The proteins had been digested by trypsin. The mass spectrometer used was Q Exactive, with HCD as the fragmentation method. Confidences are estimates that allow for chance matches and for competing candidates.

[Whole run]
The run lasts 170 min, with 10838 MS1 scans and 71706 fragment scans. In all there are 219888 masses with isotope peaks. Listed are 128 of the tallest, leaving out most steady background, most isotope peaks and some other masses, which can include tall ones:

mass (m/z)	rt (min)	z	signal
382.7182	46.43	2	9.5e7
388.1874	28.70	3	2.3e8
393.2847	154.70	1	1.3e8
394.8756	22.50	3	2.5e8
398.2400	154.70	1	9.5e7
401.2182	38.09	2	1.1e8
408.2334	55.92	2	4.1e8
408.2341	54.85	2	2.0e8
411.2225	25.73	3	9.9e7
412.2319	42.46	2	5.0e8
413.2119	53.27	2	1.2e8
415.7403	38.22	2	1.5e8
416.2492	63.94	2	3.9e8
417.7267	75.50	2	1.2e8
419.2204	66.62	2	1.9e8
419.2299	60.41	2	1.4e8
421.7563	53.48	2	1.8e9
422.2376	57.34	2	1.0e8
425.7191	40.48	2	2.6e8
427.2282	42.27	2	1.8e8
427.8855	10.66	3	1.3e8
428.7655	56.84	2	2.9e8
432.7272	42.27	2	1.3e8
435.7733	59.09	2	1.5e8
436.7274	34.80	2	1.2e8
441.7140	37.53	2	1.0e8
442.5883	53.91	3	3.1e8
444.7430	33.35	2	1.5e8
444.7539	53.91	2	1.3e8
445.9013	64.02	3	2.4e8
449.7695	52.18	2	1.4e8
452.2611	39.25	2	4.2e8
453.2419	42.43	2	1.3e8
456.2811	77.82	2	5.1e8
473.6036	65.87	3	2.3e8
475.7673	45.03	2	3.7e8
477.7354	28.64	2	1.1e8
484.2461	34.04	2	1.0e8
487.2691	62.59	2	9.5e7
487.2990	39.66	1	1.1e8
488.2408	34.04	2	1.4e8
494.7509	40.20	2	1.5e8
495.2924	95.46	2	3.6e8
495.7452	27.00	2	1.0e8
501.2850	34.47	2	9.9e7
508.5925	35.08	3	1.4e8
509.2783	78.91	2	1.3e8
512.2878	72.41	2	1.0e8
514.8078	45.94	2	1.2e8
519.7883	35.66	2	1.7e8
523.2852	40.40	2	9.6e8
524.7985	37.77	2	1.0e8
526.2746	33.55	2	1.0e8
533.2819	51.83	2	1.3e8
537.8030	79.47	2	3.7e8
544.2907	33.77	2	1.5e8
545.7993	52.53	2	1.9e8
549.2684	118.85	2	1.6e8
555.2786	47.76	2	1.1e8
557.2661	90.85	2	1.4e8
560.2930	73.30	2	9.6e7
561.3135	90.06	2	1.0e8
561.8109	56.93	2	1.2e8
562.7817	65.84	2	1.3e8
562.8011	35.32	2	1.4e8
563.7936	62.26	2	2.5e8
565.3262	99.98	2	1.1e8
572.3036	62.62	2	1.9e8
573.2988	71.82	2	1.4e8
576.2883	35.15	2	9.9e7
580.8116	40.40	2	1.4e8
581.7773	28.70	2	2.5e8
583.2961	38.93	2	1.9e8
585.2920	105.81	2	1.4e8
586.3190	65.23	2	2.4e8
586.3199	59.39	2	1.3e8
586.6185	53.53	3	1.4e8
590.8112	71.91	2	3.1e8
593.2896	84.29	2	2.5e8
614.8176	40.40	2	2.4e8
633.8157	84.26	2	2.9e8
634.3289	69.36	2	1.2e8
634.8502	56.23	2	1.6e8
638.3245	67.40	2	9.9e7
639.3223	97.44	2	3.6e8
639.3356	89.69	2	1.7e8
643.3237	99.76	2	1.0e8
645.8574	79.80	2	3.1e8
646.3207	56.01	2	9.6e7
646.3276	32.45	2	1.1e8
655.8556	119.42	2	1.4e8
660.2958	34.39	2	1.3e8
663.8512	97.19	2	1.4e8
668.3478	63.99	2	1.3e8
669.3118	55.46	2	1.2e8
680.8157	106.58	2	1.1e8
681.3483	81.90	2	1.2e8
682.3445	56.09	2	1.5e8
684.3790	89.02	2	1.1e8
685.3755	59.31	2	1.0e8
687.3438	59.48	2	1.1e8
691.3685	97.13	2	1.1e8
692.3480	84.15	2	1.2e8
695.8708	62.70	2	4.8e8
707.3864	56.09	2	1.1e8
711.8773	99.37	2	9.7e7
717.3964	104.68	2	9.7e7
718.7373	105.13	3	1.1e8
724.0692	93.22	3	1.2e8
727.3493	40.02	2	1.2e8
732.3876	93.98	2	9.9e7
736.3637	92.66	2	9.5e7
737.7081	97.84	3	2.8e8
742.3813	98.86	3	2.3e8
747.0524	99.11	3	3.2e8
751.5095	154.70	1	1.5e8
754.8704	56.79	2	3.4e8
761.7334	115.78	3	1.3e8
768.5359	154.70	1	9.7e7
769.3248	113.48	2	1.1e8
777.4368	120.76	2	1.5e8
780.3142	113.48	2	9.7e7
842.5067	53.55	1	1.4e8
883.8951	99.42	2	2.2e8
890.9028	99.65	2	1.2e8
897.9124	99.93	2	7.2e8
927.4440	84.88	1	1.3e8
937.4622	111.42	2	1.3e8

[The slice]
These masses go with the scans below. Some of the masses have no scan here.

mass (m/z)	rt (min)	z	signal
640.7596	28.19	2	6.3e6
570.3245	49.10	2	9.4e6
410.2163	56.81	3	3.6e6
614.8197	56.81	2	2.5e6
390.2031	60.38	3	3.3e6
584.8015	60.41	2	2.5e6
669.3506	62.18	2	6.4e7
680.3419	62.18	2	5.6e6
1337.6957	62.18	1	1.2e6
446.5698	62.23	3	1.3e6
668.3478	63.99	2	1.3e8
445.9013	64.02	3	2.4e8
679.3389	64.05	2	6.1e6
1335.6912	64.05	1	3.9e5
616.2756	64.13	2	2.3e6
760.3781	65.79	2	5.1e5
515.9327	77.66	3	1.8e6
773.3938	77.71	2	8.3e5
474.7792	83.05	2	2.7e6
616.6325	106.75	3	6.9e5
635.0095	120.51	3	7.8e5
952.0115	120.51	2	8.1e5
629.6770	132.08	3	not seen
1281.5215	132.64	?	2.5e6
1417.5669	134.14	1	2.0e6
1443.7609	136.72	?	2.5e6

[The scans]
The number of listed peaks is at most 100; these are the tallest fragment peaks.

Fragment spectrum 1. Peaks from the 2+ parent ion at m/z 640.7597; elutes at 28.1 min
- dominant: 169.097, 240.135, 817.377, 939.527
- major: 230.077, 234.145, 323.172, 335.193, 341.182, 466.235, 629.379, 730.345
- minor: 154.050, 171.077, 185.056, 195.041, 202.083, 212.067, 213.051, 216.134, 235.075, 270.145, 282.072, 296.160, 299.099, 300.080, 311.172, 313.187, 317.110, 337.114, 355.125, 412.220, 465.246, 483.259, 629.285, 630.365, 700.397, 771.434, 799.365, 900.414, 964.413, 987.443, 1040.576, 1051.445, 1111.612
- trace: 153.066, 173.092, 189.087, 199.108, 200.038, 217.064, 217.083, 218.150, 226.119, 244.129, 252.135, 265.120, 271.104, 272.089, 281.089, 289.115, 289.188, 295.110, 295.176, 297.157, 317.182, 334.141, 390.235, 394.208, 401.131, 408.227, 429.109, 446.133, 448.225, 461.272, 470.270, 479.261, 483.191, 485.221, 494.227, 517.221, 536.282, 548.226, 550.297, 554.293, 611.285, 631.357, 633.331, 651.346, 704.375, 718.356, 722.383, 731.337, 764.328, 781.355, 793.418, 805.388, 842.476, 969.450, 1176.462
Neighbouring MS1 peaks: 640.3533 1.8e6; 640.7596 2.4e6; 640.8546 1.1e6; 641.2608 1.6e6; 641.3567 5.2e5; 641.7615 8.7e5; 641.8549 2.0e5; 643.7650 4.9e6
Fragment ions: y_2 +SK (234.145), y_3 +T (335.193), y_4 +M (466.235), y_6 +TY (730.345), y_7 +S (817.377), y_8 +M(+15.99) (964.413), y_9 +S (1051.445), b_2 +DN (230.077), b_3 +S (317.110), y_2-H2O (216.134), y_3-H2O (317.182), y_4-H2O (448.225), y_5-H2O (611.285), y_7-H2O (799.365), y_8-CH4SO (900.414), y_9-CH4SO (987.443), y_9-H2O²⁺ (517.221), b_2-H2O (212.067), b_2-NH3 (213.051), b_3-H2O (299.099), b_3-NH3 (300.080), b_4-H2O (446.133), a_2 (202.083), a_3 (289.115), int(STYM) (483.191)
Best candidate: DNSM(+15.99)STYMTSK
Match probability: 0.99

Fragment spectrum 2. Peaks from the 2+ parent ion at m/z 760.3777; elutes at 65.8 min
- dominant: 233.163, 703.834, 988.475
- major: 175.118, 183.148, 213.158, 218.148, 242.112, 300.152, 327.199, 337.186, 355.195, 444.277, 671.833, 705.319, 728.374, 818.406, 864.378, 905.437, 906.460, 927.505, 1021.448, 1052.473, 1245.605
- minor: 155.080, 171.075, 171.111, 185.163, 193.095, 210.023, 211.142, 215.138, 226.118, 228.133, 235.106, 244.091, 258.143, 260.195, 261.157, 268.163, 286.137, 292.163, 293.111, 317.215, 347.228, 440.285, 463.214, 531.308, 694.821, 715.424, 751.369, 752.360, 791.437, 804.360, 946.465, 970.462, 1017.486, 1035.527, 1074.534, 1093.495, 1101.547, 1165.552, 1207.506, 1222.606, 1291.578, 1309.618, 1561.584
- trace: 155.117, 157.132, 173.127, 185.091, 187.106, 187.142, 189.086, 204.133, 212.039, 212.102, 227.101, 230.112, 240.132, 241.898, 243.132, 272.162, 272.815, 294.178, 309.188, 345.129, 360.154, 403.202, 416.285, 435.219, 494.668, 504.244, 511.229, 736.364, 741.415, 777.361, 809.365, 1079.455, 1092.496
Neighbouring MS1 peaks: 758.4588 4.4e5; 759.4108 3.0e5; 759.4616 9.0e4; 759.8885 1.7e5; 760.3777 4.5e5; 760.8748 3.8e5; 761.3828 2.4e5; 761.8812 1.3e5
Fragment ions: y_1 +R (175.118), y_5 (403.202), y_6 +T (504.244), y_8 +SN (705.319), y_9 +L (818.406), y_10 +S (905.437), y_11 +M(+15.99) (1052.473), y_12 +I (1165.552), y_14 +GS (1309.618), y_15²⁺ +P (703.834), b_2 +LP (211.142), b_3 +G (268.163), b_4 +S (355.195), y_11-CH4SO (988.475), y_14-CH4SO (1245.605), y_15-CH4SO²⁺ (671.833), y_15-H2O²⁺ (694.821), b_4-H2O (337.186), a_2 (183.148), a_4 (327.199), p-CH4SO²⁺ (728.374), p-H2O²⁺ (751.369), int(GSI-H2O) (240.132), int(PGS) (242.112), int(GSI) (258.143)
Best candidate: LPGSIM(+15.99)SLSNTGGGGR
Match probability: 0.99

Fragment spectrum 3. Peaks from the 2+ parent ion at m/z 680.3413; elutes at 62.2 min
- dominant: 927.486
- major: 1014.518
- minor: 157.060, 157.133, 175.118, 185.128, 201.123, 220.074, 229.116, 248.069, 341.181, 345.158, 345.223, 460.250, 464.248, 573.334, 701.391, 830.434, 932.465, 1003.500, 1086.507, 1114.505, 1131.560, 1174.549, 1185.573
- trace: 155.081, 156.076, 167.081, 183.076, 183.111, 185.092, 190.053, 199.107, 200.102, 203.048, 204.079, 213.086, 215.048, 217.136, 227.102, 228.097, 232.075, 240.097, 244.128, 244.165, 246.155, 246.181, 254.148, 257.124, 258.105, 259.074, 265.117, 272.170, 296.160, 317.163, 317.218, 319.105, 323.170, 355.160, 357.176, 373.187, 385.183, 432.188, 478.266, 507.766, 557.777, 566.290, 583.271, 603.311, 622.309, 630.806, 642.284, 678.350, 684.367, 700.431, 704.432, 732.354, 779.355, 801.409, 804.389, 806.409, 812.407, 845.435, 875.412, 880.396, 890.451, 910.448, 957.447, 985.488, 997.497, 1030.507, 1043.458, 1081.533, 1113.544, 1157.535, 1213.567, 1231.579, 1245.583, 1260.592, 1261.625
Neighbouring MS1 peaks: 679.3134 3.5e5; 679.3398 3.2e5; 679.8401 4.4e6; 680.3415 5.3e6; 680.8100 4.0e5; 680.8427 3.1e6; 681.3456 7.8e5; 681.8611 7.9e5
Fragment ions: y_2 +VK (246.181), y_3 +A (317.218), y_6 +E(+21.98)TY (732.354), y_7 +I (845.435), y_8 +S (932.465), y_9 +A (1003.500), y_10 +Q (1131.560), y_10²⁺ (566.290), y_11 +E (1260.592), y_11²⁺ (630.806), b_2 +VE (229.116), b_3 +Q (357.176), b_7 (779.355), b_8 +T (880.396), b_9 +Y (1043.458), b_10 +A (1114.505), b_11 +V (1213.567), y_9-H2O (985.488), y_10-H2O (1113.544), y_10-NH3²⁺ (557.777), a_2 (201.123), a_10 (1086.507), a_11 (1185.573)
Best candidate: VEQASIETYAVK with a sodium ion in place of a proton (+21.982 Da) (unlocalised)
Match probability: 0.90

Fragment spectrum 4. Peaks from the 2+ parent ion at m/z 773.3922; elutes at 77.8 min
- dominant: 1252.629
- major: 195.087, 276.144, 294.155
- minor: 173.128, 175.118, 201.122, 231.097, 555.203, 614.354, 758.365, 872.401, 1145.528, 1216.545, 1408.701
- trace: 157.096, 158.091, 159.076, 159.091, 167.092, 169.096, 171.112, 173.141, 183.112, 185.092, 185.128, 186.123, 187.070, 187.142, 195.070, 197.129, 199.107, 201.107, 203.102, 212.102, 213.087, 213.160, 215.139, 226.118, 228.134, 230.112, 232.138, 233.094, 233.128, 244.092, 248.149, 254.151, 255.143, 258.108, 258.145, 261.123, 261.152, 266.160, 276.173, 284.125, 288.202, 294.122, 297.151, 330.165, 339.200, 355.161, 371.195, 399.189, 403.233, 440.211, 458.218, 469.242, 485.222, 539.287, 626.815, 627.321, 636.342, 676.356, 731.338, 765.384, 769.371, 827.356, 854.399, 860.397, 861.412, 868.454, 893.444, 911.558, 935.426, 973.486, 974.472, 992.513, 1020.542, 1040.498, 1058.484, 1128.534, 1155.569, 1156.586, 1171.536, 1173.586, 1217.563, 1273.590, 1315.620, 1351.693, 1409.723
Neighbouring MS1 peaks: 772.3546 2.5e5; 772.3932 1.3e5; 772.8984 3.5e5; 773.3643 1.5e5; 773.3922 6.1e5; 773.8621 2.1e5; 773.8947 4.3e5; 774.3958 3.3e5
Fragment ions: y_1 +R (175.118), y_5 (636.342), y_6 +E (765.384), y_7 +Q (893.444), y_8 +V (992.513), y_9 +Y (1155.569), y_10 +P (1252.629), y_10²⁺ (626.815), y_11 +V (1351.693), y_11²⁺ (676.356), y_12 +G (1408.701), b_2 +HG (195.087), b_3 +V (294.155), y_1-NH3 (158.091), b_3-H2O (276.144), a_2 (167.092), a_3 (266.160), int(GV) (157.096), int(VP) (197.129), int(VQ) (228.134), int(QE-CO) (230.112), int(PY-CO) (233.128), int(EN) (244.092), int(GVP) (254.151), int(QE) (258.108), int(PY) (261.123), y_10²⁺+i (627.321)
Best candidate: HGVPYVQENVFTR
Match probability: 0.99

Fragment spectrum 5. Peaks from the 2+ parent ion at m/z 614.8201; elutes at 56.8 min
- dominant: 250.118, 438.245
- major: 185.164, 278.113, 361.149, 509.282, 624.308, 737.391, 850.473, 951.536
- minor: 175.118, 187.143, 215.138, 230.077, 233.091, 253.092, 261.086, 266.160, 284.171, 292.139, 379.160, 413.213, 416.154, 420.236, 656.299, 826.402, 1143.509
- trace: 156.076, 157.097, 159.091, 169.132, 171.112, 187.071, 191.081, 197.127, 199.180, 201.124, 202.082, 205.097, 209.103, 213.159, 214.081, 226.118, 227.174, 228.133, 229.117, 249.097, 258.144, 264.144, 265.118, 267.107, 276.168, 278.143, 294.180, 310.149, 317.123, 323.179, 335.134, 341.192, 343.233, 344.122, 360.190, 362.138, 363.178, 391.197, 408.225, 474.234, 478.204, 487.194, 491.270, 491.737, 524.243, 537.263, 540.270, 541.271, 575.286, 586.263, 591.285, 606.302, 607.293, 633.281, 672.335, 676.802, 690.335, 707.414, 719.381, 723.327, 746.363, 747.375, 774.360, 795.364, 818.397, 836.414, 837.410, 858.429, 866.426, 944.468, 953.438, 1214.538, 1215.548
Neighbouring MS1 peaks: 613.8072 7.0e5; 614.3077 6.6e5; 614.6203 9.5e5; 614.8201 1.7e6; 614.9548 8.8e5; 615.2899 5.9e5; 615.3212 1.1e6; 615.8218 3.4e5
Fragment ions: y_2 +HK (284.171), y_3 +G (341.192), y_4 +P (438.245), y_5 +A (509.282), y_6 +D (624.308), y_7 +L (737.391), y_8 +I (850.473), b_2 +NY (278.113), b_3 +T (379.160), y_2-H2O (266.160), y_4-H2O (420.236), y_7-H2O (719.381), b_2-NH3 (261.086), b_3-H2O (361.149), b_3-NH3 (362.138), b_4-H2O (474.234), b_7-NH3 (774.360), a_2 (250.118), p-NH3²⁺ (606.302), int(DA) (187.071), int(TI-CO) (187.143), int(TI-H2O) (197.127), int(IL-CO) (199.180), int(LD-CO) (201.124), int(TI) (215.138), int(APG) (226.118), int(IL) (227.174), int(LD) (229.117), int(YT) (265.118), int(PGH) (292.139), int(APGH) (363.178)
Best candidate: NYTILDAPGHK
Match probability: 0.99

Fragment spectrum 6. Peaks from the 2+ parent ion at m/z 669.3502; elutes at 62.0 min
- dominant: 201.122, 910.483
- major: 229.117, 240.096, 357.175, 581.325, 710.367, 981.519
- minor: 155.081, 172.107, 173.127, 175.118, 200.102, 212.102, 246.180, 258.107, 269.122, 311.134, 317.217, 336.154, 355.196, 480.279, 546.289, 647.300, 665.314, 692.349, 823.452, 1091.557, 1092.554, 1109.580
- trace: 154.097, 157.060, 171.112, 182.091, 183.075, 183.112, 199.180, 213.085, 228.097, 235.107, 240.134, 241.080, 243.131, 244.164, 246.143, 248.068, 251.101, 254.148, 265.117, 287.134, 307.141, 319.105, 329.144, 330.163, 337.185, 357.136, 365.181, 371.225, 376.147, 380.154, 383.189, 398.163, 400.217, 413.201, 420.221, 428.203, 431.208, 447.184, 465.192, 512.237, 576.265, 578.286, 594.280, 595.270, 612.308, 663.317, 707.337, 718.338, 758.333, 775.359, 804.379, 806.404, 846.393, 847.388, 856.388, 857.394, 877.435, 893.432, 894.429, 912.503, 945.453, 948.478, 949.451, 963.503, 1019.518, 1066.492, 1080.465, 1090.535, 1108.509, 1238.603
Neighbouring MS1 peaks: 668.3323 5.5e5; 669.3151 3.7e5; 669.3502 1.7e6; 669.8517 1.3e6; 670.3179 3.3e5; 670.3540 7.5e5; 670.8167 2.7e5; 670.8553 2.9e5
Against scan 3, the neutral mass is about 21.98 Da lighter. The peaks in common include scan 3's b_2, b_3, y_2 and y_3. Shifted by that mass: that scan's y_6 to 710.367, y_7 to 823.452, y_8 to 910.483, y_9 to 981.519, y_10 to 1109.580.
Fragment ions: y_2 +VK (246.180), y_3 +A (317.217), y_4 +Y (480.279), y_5 +T (581.325), y_6 +E (710.367), y_7 +I (823.452), y_8 +S (910.483), y_9 +A (981.519), y_10 +Q (1109.580), b_2 +VE (229.117), b_3 +Q (357.175), y_9-H2O (963.503), y_10-H2O (1091.557), y_10-NH3 (1092.554), y_10-H2O²⁺ (546.289), a_2 (201.122), int(AV) (171.112), int(QA-CO) (172.107), int(QA) (200.102), int(YA) (235.107), int(EQ-H2O) (240.096), int(IE) (243.131), int(EQ) (258.107), int(TY) (265.117), int(QAS-H2O) (269.122), int(QAS) (287.134), int(EQA-H2O) (311.134), int(EQA) (329.144), int(SIE) (330.163), int(TYA) (336.154), int(QASI) (400.217), int(SIET) (431.208), int(ETYA) (465.192)
Best candidate: VEQASIETYAVK
Match probability: 0.99

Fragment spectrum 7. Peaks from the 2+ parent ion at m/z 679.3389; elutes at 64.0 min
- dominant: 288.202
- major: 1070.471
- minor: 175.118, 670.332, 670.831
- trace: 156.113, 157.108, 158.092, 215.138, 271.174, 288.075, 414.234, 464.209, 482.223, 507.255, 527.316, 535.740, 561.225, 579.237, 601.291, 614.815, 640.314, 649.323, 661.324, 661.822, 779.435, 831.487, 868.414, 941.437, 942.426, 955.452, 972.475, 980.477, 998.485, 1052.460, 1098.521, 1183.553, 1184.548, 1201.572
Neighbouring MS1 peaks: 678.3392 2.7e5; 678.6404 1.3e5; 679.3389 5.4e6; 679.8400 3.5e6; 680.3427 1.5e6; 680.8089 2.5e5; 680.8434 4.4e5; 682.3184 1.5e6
Fragment ions: y_1 +R (175.118), y_2 +L (288.202), y_6 (779.435), y_10²⁺ (614.815), b_5 (579.237), b_8 +FKT (955.452), b_9 +D (1070.471), b_9²⁺ (535.740), b_10 +L (1183.553), y_1-H2O (157.108), y_1-NH3 (158.092), y_2-NH3 (271.174), y_9-NH3 (1098.521), b_5-H2O (561.225), b_9-H2O (1052.460), a_2 (215.138), p-H2O²⁺ (670.332), p-H2O²⁺+i (670.831), b_10+i (1184.548)
Best candidate: EIAQDFKTDLR with a sodium ion in place of a proton (+21.982 Da); the site is not settled
Match probability: 0.90

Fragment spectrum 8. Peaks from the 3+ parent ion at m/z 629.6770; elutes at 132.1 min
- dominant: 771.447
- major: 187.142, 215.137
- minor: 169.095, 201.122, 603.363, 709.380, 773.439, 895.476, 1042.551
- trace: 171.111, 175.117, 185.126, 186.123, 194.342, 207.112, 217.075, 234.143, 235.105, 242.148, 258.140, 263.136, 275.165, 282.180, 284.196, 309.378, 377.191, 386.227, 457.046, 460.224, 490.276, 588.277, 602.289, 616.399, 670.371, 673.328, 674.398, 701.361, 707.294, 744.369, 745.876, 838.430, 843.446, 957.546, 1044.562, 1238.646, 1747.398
Fragment ions: y_1 +R (175.117), y_3 +MA (377.191), y_4 +L (490.276), y_5 +L (603.363), y_6 +A (674.398), y_7 +P (771.447), y_7²⁺ (386.227), y_9 +SV (957.546), b_2 +VA (171.111), b_6 (588.277), b_7 +L (701.361), int(PAL) (282.180)
Best candidate: VAVC(+57.02)SALAASSVPALLMAR
Match probability: 0.99

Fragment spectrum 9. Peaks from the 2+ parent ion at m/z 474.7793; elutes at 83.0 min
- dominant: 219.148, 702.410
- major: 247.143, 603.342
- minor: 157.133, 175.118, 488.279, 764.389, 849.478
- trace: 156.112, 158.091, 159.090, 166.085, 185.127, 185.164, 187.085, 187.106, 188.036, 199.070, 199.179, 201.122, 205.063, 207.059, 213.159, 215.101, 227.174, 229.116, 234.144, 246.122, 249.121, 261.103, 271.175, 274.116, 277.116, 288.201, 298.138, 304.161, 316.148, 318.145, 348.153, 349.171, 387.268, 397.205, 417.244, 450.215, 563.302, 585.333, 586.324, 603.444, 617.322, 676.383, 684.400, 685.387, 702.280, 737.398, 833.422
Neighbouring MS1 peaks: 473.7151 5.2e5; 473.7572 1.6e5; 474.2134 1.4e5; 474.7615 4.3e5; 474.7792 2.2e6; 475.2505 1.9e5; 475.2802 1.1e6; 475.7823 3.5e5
Fragment ions: y_1 +R (175.118), y_2 +L (288.201), y_3 +V (387.268), y_5 +ES (603.342), y_6 +V (702.410), y_7 +F (849.478), b_2 +VF (247.143), y_1-NH3 (158.091), y_2-NH3 (271.175), y_5-H2O (585.333), y_6-H2O (684.400), y_6-NH3 (685.387), a_2 (219.148), int(VL-CO) (185.164), int(SV) (187.106), int(VE-CO) (201.122), int(VL) (213.159), int(VE) (229.116), int(VES-H2O) (298.138), int(VES) (316.148)
Best candidate: VFVESVLR
Match probability: 0.90

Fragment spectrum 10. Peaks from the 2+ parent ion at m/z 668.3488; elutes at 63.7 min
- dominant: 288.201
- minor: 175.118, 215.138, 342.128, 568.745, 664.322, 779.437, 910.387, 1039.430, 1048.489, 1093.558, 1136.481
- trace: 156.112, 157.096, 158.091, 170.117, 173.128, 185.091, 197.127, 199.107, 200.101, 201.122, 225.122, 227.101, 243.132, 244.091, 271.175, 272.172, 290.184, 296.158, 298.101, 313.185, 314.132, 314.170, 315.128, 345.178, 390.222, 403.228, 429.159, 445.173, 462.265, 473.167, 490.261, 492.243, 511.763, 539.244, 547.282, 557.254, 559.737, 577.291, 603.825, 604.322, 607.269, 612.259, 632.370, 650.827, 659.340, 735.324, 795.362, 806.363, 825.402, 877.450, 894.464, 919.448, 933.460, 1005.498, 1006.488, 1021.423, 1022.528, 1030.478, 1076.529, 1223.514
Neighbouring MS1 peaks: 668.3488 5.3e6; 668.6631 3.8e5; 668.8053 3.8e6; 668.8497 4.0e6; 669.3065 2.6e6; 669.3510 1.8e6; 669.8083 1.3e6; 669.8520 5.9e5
Relative to scan 7, the neutral mass is about 21.98 Da lighter. The peaks in common include that scan's y_1, y_2 and y_6. Moved by the same mass, divided by the ion's charge: that scan's b_5 to 557.254, b_8 to 933.460, b_9 to 1048.489, y_10²⁺ to 603.825.
Fragment ions: y_1 +R (175.118), y_2 +L (288.201), y_3 +D (403.228), y_5 +KT (632.370), y_6 +F (779.437), y_6²⁺ (390.222), y_7 +D (894.464), y_8 +Q (1022.528), y_8²⁺ (511.763), y_9 +A (1093.558), y_9²⁺ (547.282), y_10²⁺ +I (603.825), b_2 +EI (243.132), b_3 +A (314.170), b_5 +QD (557.254), b_8 +FKT (933.460), b_9 +D (1048.489), y_1-NH3 (158.091), y_2-NH3 (271.175), y_8-NH3 (1005.498), y_9-NH3 (1076.529), b_2-H2O (225.122), b_3-H2O (296.158), b_5-H2O (539.244), b_9-H2O (1030.478), a_2 (215.138), p-H2O²⁺ (659.340), int(AQ) (200.101), int(QD) (244.091), int(IAQ) (313.185), int(AQD) (315.128), int(DFKT) (492.243), y_10²⁺+i (604.322)
Best candidate: EIAQDFKTDLR
Match probability: 0.99

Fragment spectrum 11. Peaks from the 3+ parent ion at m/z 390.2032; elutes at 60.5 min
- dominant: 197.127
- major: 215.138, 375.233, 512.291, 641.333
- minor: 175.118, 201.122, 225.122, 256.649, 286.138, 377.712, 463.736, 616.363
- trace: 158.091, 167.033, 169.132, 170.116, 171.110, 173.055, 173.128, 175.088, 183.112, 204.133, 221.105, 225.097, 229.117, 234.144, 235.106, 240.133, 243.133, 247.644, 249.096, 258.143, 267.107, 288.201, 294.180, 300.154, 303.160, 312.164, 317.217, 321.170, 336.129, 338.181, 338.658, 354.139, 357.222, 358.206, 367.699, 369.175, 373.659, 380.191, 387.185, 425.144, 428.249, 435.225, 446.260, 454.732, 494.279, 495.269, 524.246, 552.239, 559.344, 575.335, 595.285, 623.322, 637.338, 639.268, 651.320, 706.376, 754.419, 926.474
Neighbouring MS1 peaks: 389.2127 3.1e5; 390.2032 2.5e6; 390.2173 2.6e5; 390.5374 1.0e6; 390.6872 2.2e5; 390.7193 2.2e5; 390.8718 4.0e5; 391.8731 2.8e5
Fragment ions: y_1 +R (175.118), y_2 +I (288.201), y_3 +S (375.233), y_4 +H (512.291), y_4²⁺ (256.649), y_5 +E (641.333), y_5²⁺ (321.170), y_6 +L (754.419), y_6²⁺ (377.712), y_7²⁺ +D (435.225), y_8²⁺ +G (463.736), b_2 +EI (243.133), b_3 +G (300.154), y_1-NH3 (158.091), y_3-H2O (357.222), y_3-NH3 (358.206), y_4-H2O (494.279), y_4-NH3 (495.269), y_4-H2O²⁺ (247.644), y_5-H2O (623.322), y_5-H2O²⁺ (312.164), y_8-H2O²⁺ (454.732), b_2-H2O (225.122), a_2 (215.138), int(IG) (171.110), int(GD) (173.055), int(SI-CO) (173.128), int(SI-H2O) (183.112), int(SI) (201.122), int(HS) (225.097), int(DL) (229.117), int(EH-H2O) (249.096), int(EH) (267.107), int(IGD) (286.138), int(EHS-H2O) (336.129), int(HSI) (338.181), int(EHS) (354.139), int(LEH) (380.191)
Best candidate: EIGDLEHSIR
Match probability: 0.99

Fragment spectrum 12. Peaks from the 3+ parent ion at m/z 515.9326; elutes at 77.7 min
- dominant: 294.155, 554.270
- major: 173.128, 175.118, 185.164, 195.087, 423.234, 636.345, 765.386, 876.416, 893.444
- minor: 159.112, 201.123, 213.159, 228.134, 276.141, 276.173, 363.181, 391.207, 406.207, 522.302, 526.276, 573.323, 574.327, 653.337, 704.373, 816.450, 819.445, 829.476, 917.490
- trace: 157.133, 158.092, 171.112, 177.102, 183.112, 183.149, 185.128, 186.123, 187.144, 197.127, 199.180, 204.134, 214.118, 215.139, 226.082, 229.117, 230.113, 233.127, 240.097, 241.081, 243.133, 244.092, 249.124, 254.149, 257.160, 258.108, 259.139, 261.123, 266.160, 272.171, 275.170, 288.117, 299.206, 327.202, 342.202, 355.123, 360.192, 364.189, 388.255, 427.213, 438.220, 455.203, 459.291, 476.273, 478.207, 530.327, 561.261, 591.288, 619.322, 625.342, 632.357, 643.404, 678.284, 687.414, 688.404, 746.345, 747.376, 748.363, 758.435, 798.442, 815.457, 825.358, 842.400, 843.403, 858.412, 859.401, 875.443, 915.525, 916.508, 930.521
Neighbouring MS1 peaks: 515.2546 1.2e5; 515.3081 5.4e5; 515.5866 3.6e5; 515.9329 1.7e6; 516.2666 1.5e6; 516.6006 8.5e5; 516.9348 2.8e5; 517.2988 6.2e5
The same neutral mass as scan 4, in a different charge state and at about the same time. Shared peaks include scan 4's b_2, b_3, y_1, y_5, y_6 and y_7.
Fragment ions: y_1 +R (175.118), y_3 +FT (423.234), y_4 +V (522.302), y_5 +N (636.345), y_6 +E (765.386), y_7 +Q (893.444), b_2 +HG (195.087), b_3 +V (294.155), b_4 +P (391.207), b_5 +Y (554.270), b_6 +V (653.337), y_1-NH3 (158.092), y_2-NH3 (259.139), y_3-NH3 (406.207), y_5-NH3 (619.322), y_6-H2O (747.376), y_6-NH3 (748.363), y_7-NH3 (876.416), y_7-H2O²⁺ (438.220), b_3-H2O (276.141), a_3 (266.160), a_5 (526.276), a_6 (625.342), int(NV-CO) (186.123), int(VP) (197.127), int(NV) (214.118), int(EN-H2O) (226.082), int(VQ) (228.134), int(QE-CO) (230.113), int(PY-CO) (233.127), int(QE-H2O) (240.097), int(EN) (244.092), int(FT) (249.124), int(GVP) (254.149), int(QE) (258.108), int(PY) (261.123), int(VPY) (360.192)
Best candidate: HGVPYVQENVFTR
Match probability: 0.99

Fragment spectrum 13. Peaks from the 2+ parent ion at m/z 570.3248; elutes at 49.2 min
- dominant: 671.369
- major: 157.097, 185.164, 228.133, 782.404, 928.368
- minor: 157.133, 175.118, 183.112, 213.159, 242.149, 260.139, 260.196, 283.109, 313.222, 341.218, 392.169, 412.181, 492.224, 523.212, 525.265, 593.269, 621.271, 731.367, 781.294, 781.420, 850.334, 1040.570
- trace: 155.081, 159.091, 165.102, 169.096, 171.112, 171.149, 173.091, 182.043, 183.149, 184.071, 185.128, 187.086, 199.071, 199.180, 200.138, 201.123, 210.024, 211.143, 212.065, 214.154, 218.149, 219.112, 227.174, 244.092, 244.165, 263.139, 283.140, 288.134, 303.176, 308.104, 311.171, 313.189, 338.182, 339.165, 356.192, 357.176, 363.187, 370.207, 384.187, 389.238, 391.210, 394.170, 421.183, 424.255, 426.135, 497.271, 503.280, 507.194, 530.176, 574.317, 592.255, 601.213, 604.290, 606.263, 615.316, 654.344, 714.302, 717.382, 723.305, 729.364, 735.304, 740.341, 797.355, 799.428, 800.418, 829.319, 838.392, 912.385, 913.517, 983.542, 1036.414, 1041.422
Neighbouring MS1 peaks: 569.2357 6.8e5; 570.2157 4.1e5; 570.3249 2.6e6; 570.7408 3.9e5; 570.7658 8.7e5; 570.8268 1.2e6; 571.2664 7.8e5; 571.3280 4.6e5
Fragment ions: y_2 +IK (260.196), y_3 +E (389.238), y_4 +N (503.280), y_5 +A (574.317), y_6 +P (671.369), y_7 +Q (799.428), y_9 +AI (983.542), y_10 +G (1040.570), b_2 +VG (157.097), b_3 +A (228.133), b_4 +I (341.218), y_6-NH3 (654.344), y_7-H2O (781.420), y_7-NH3 (782.404), y_7-H2O²⁺ (391.210), a_3 (200.138), a_4 (313.222), int(GAI) (242.149), int(PAN) (283.140), int(AIQ) (313.189), int(NEI-H2O) (339.165), int(NEI) (357.176), int(GAIQ) (370.207), int(PANE) (412.181), int(PANEI) (525.265)
Best candidate: VGAIQPANEIK
Match probability: 0.99

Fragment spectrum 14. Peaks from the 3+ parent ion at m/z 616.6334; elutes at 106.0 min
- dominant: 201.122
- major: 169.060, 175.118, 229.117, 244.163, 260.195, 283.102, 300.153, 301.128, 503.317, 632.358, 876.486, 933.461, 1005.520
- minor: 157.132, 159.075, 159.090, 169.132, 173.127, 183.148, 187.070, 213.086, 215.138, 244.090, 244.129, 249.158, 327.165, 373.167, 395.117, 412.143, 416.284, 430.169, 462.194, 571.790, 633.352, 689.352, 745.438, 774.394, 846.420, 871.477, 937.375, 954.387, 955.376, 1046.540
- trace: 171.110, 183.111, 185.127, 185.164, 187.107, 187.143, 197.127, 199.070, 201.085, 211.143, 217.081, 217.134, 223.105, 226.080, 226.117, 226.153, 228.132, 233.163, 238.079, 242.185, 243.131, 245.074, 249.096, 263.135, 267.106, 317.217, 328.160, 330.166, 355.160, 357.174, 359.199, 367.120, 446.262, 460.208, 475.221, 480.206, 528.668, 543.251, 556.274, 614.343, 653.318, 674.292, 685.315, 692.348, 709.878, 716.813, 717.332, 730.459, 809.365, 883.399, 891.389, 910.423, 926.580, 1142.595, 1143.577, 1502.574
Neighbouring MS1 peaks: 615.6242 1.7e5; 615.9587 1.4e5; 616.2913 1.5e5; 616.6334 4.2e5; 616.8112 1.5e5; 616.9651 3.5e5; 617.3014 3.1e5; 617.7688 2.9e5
Fragment ions: none
Best candidate: not identified

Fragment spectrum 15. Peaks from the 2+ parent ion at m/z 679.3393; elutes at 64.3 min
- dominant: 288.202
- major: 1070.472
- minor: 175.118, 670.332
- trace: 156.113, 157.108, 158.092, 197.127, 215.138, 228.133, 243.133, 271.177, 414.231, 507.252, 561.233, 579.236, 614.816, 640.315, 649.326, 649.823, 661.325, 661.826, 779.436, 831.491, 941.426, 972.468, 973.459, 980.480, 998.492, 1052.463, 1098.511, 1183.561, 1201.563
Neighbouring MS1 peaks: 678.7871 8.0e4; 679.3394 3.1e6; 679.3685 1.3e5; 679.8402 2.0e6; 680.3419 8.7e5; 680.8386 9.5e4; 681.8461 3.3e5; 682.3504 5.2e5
Fragment ions: none
Best candidate: no peptide assigned

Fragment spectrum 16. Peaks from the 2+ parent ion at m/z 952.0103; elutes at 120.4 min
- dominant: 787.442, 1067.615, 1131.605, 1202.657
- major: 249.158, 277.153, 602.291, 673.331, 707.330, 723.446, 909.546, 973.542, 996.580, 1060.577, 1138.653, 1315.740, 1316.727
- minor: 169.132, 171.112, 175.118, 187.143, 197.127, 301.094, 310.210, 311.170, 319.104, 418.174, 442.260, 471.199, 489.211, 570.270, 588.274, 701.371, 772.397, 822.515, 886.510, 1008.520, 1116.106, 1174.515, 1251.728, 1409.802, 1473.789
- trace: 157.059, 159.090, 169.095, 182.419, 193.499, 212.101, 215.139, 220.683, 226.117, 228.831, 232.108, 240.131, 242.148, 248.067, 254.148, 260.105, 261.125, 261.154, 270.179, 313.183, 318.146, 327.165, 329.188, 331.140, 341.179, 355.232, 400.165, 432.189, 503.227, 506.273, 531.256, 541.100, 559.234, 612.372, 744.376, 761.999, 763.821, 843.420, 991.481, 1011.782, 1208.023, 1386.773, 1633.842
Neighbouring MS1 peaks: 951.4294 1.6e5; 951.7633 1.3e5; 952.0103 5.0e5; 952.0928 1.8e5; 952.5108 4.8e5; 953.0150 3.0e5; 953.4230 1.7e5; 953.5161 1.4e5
Compared with scan 8, this peptide measures about 16.00 Da heavier. Shared peaks include scan 8's b_2, b_6, b_7 and y_1. Shifted by that mass: that scan's y_4 to 506.273, y_7 to 787.442, y_9 to 973.542.
Fragment ions: y_1 +R (175.118), y_4 +LM(+15.99)A (506.273), y_7 +PAL (787.442), y_8 +V (886.510), y_9 +S (973.542), y_10 +S (1060.577), y_11 +A (1131.605), y_12 +A (1202.657), y_13 +L (1315.740), y_14 +A (1386.773), y_15 +S (1473.789), y_16 +C(+57.02) (1633.842), b_2 +VA (171.112), b_3 +V (270.179), b_6 +C(+57.02)SA (588.274), b_7 +L (701.371), b_8 +A (772.397), b_9 +A (843.420), y_3-CH4SO (329.188), y_7-CH4SO (723.446), y_8-CH4SO (822.515), y_9-CH4SO (909.546), y_10-CH4SO (996.580), y_11-CH4SO (1067.615), y_12-CH4SO (1138.653), y_13-CH4SO (1251.728), y_15-CH4SO (1409.802), b_6-H2O (570.270), int(C(+57.02)SA-H2O) (301.094), int(C(+57.02)SA) (319.104), int(AVC(+57.02)) (331.140), int(AVC(+57.02)S) (418.174), int(C(+57.02)SAL) (432.189)
Best candidate: VAVC(+57.02)SALAASSVPALLM(+15.99)AR
Match probability: 0.99

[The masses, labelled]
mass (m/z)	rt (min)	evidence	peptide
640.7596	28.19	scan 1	DNSM(+15.99)STYMTSK
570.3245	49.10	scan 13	VGAIQPANEIK
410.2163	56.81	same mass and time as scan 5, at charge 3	NYTILDAPGHK
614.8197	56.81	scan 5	NYTILDAPGHK
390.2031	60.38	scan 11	EIGDLEHSIR
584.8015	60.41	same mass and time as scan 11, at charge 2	EIGDLEHSIR
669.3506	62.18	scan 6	VEQASIETYAVK
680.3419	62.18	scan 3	VEQASIETYAVK, carrying a sodium ion in place of a proton (+21.982 Da) at an undetermined site
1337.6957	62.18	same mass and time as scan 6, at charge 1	VEQASIETYAVK
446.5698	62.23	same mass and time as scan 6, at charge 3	VEQASIETYAVK
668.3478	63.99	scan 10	EIAQDFKTDLR
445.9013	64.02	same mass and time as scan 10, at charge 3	EIAQDFKTDLR
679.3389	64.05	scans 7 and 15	EIAQDFKTDLR plus a sodium ion in place of a proton (+21.982 Da), site not determined
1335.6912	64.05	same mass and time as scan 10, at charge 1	EIAQDFKTDLR
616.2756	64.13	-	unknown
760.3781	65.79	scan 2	LPGSIM(+15.99)SLSNTGGGGR
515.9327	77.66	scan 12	HGVPYVQENVFTR
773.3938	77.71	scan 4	HGVPYVQENVFTR
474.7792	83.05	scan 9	VFVESVLR
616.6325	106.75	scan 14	unknown
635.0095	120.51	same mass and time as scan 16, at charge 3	VAVC(+57.02)SALAASSVPALLM(+15.99)AR
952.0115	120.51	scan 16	VAVC(+57.02)SALAASSVPALLM(+15.99)AR
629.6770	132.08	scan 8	VAVC(+57.02)SALAASSVPALLMAR
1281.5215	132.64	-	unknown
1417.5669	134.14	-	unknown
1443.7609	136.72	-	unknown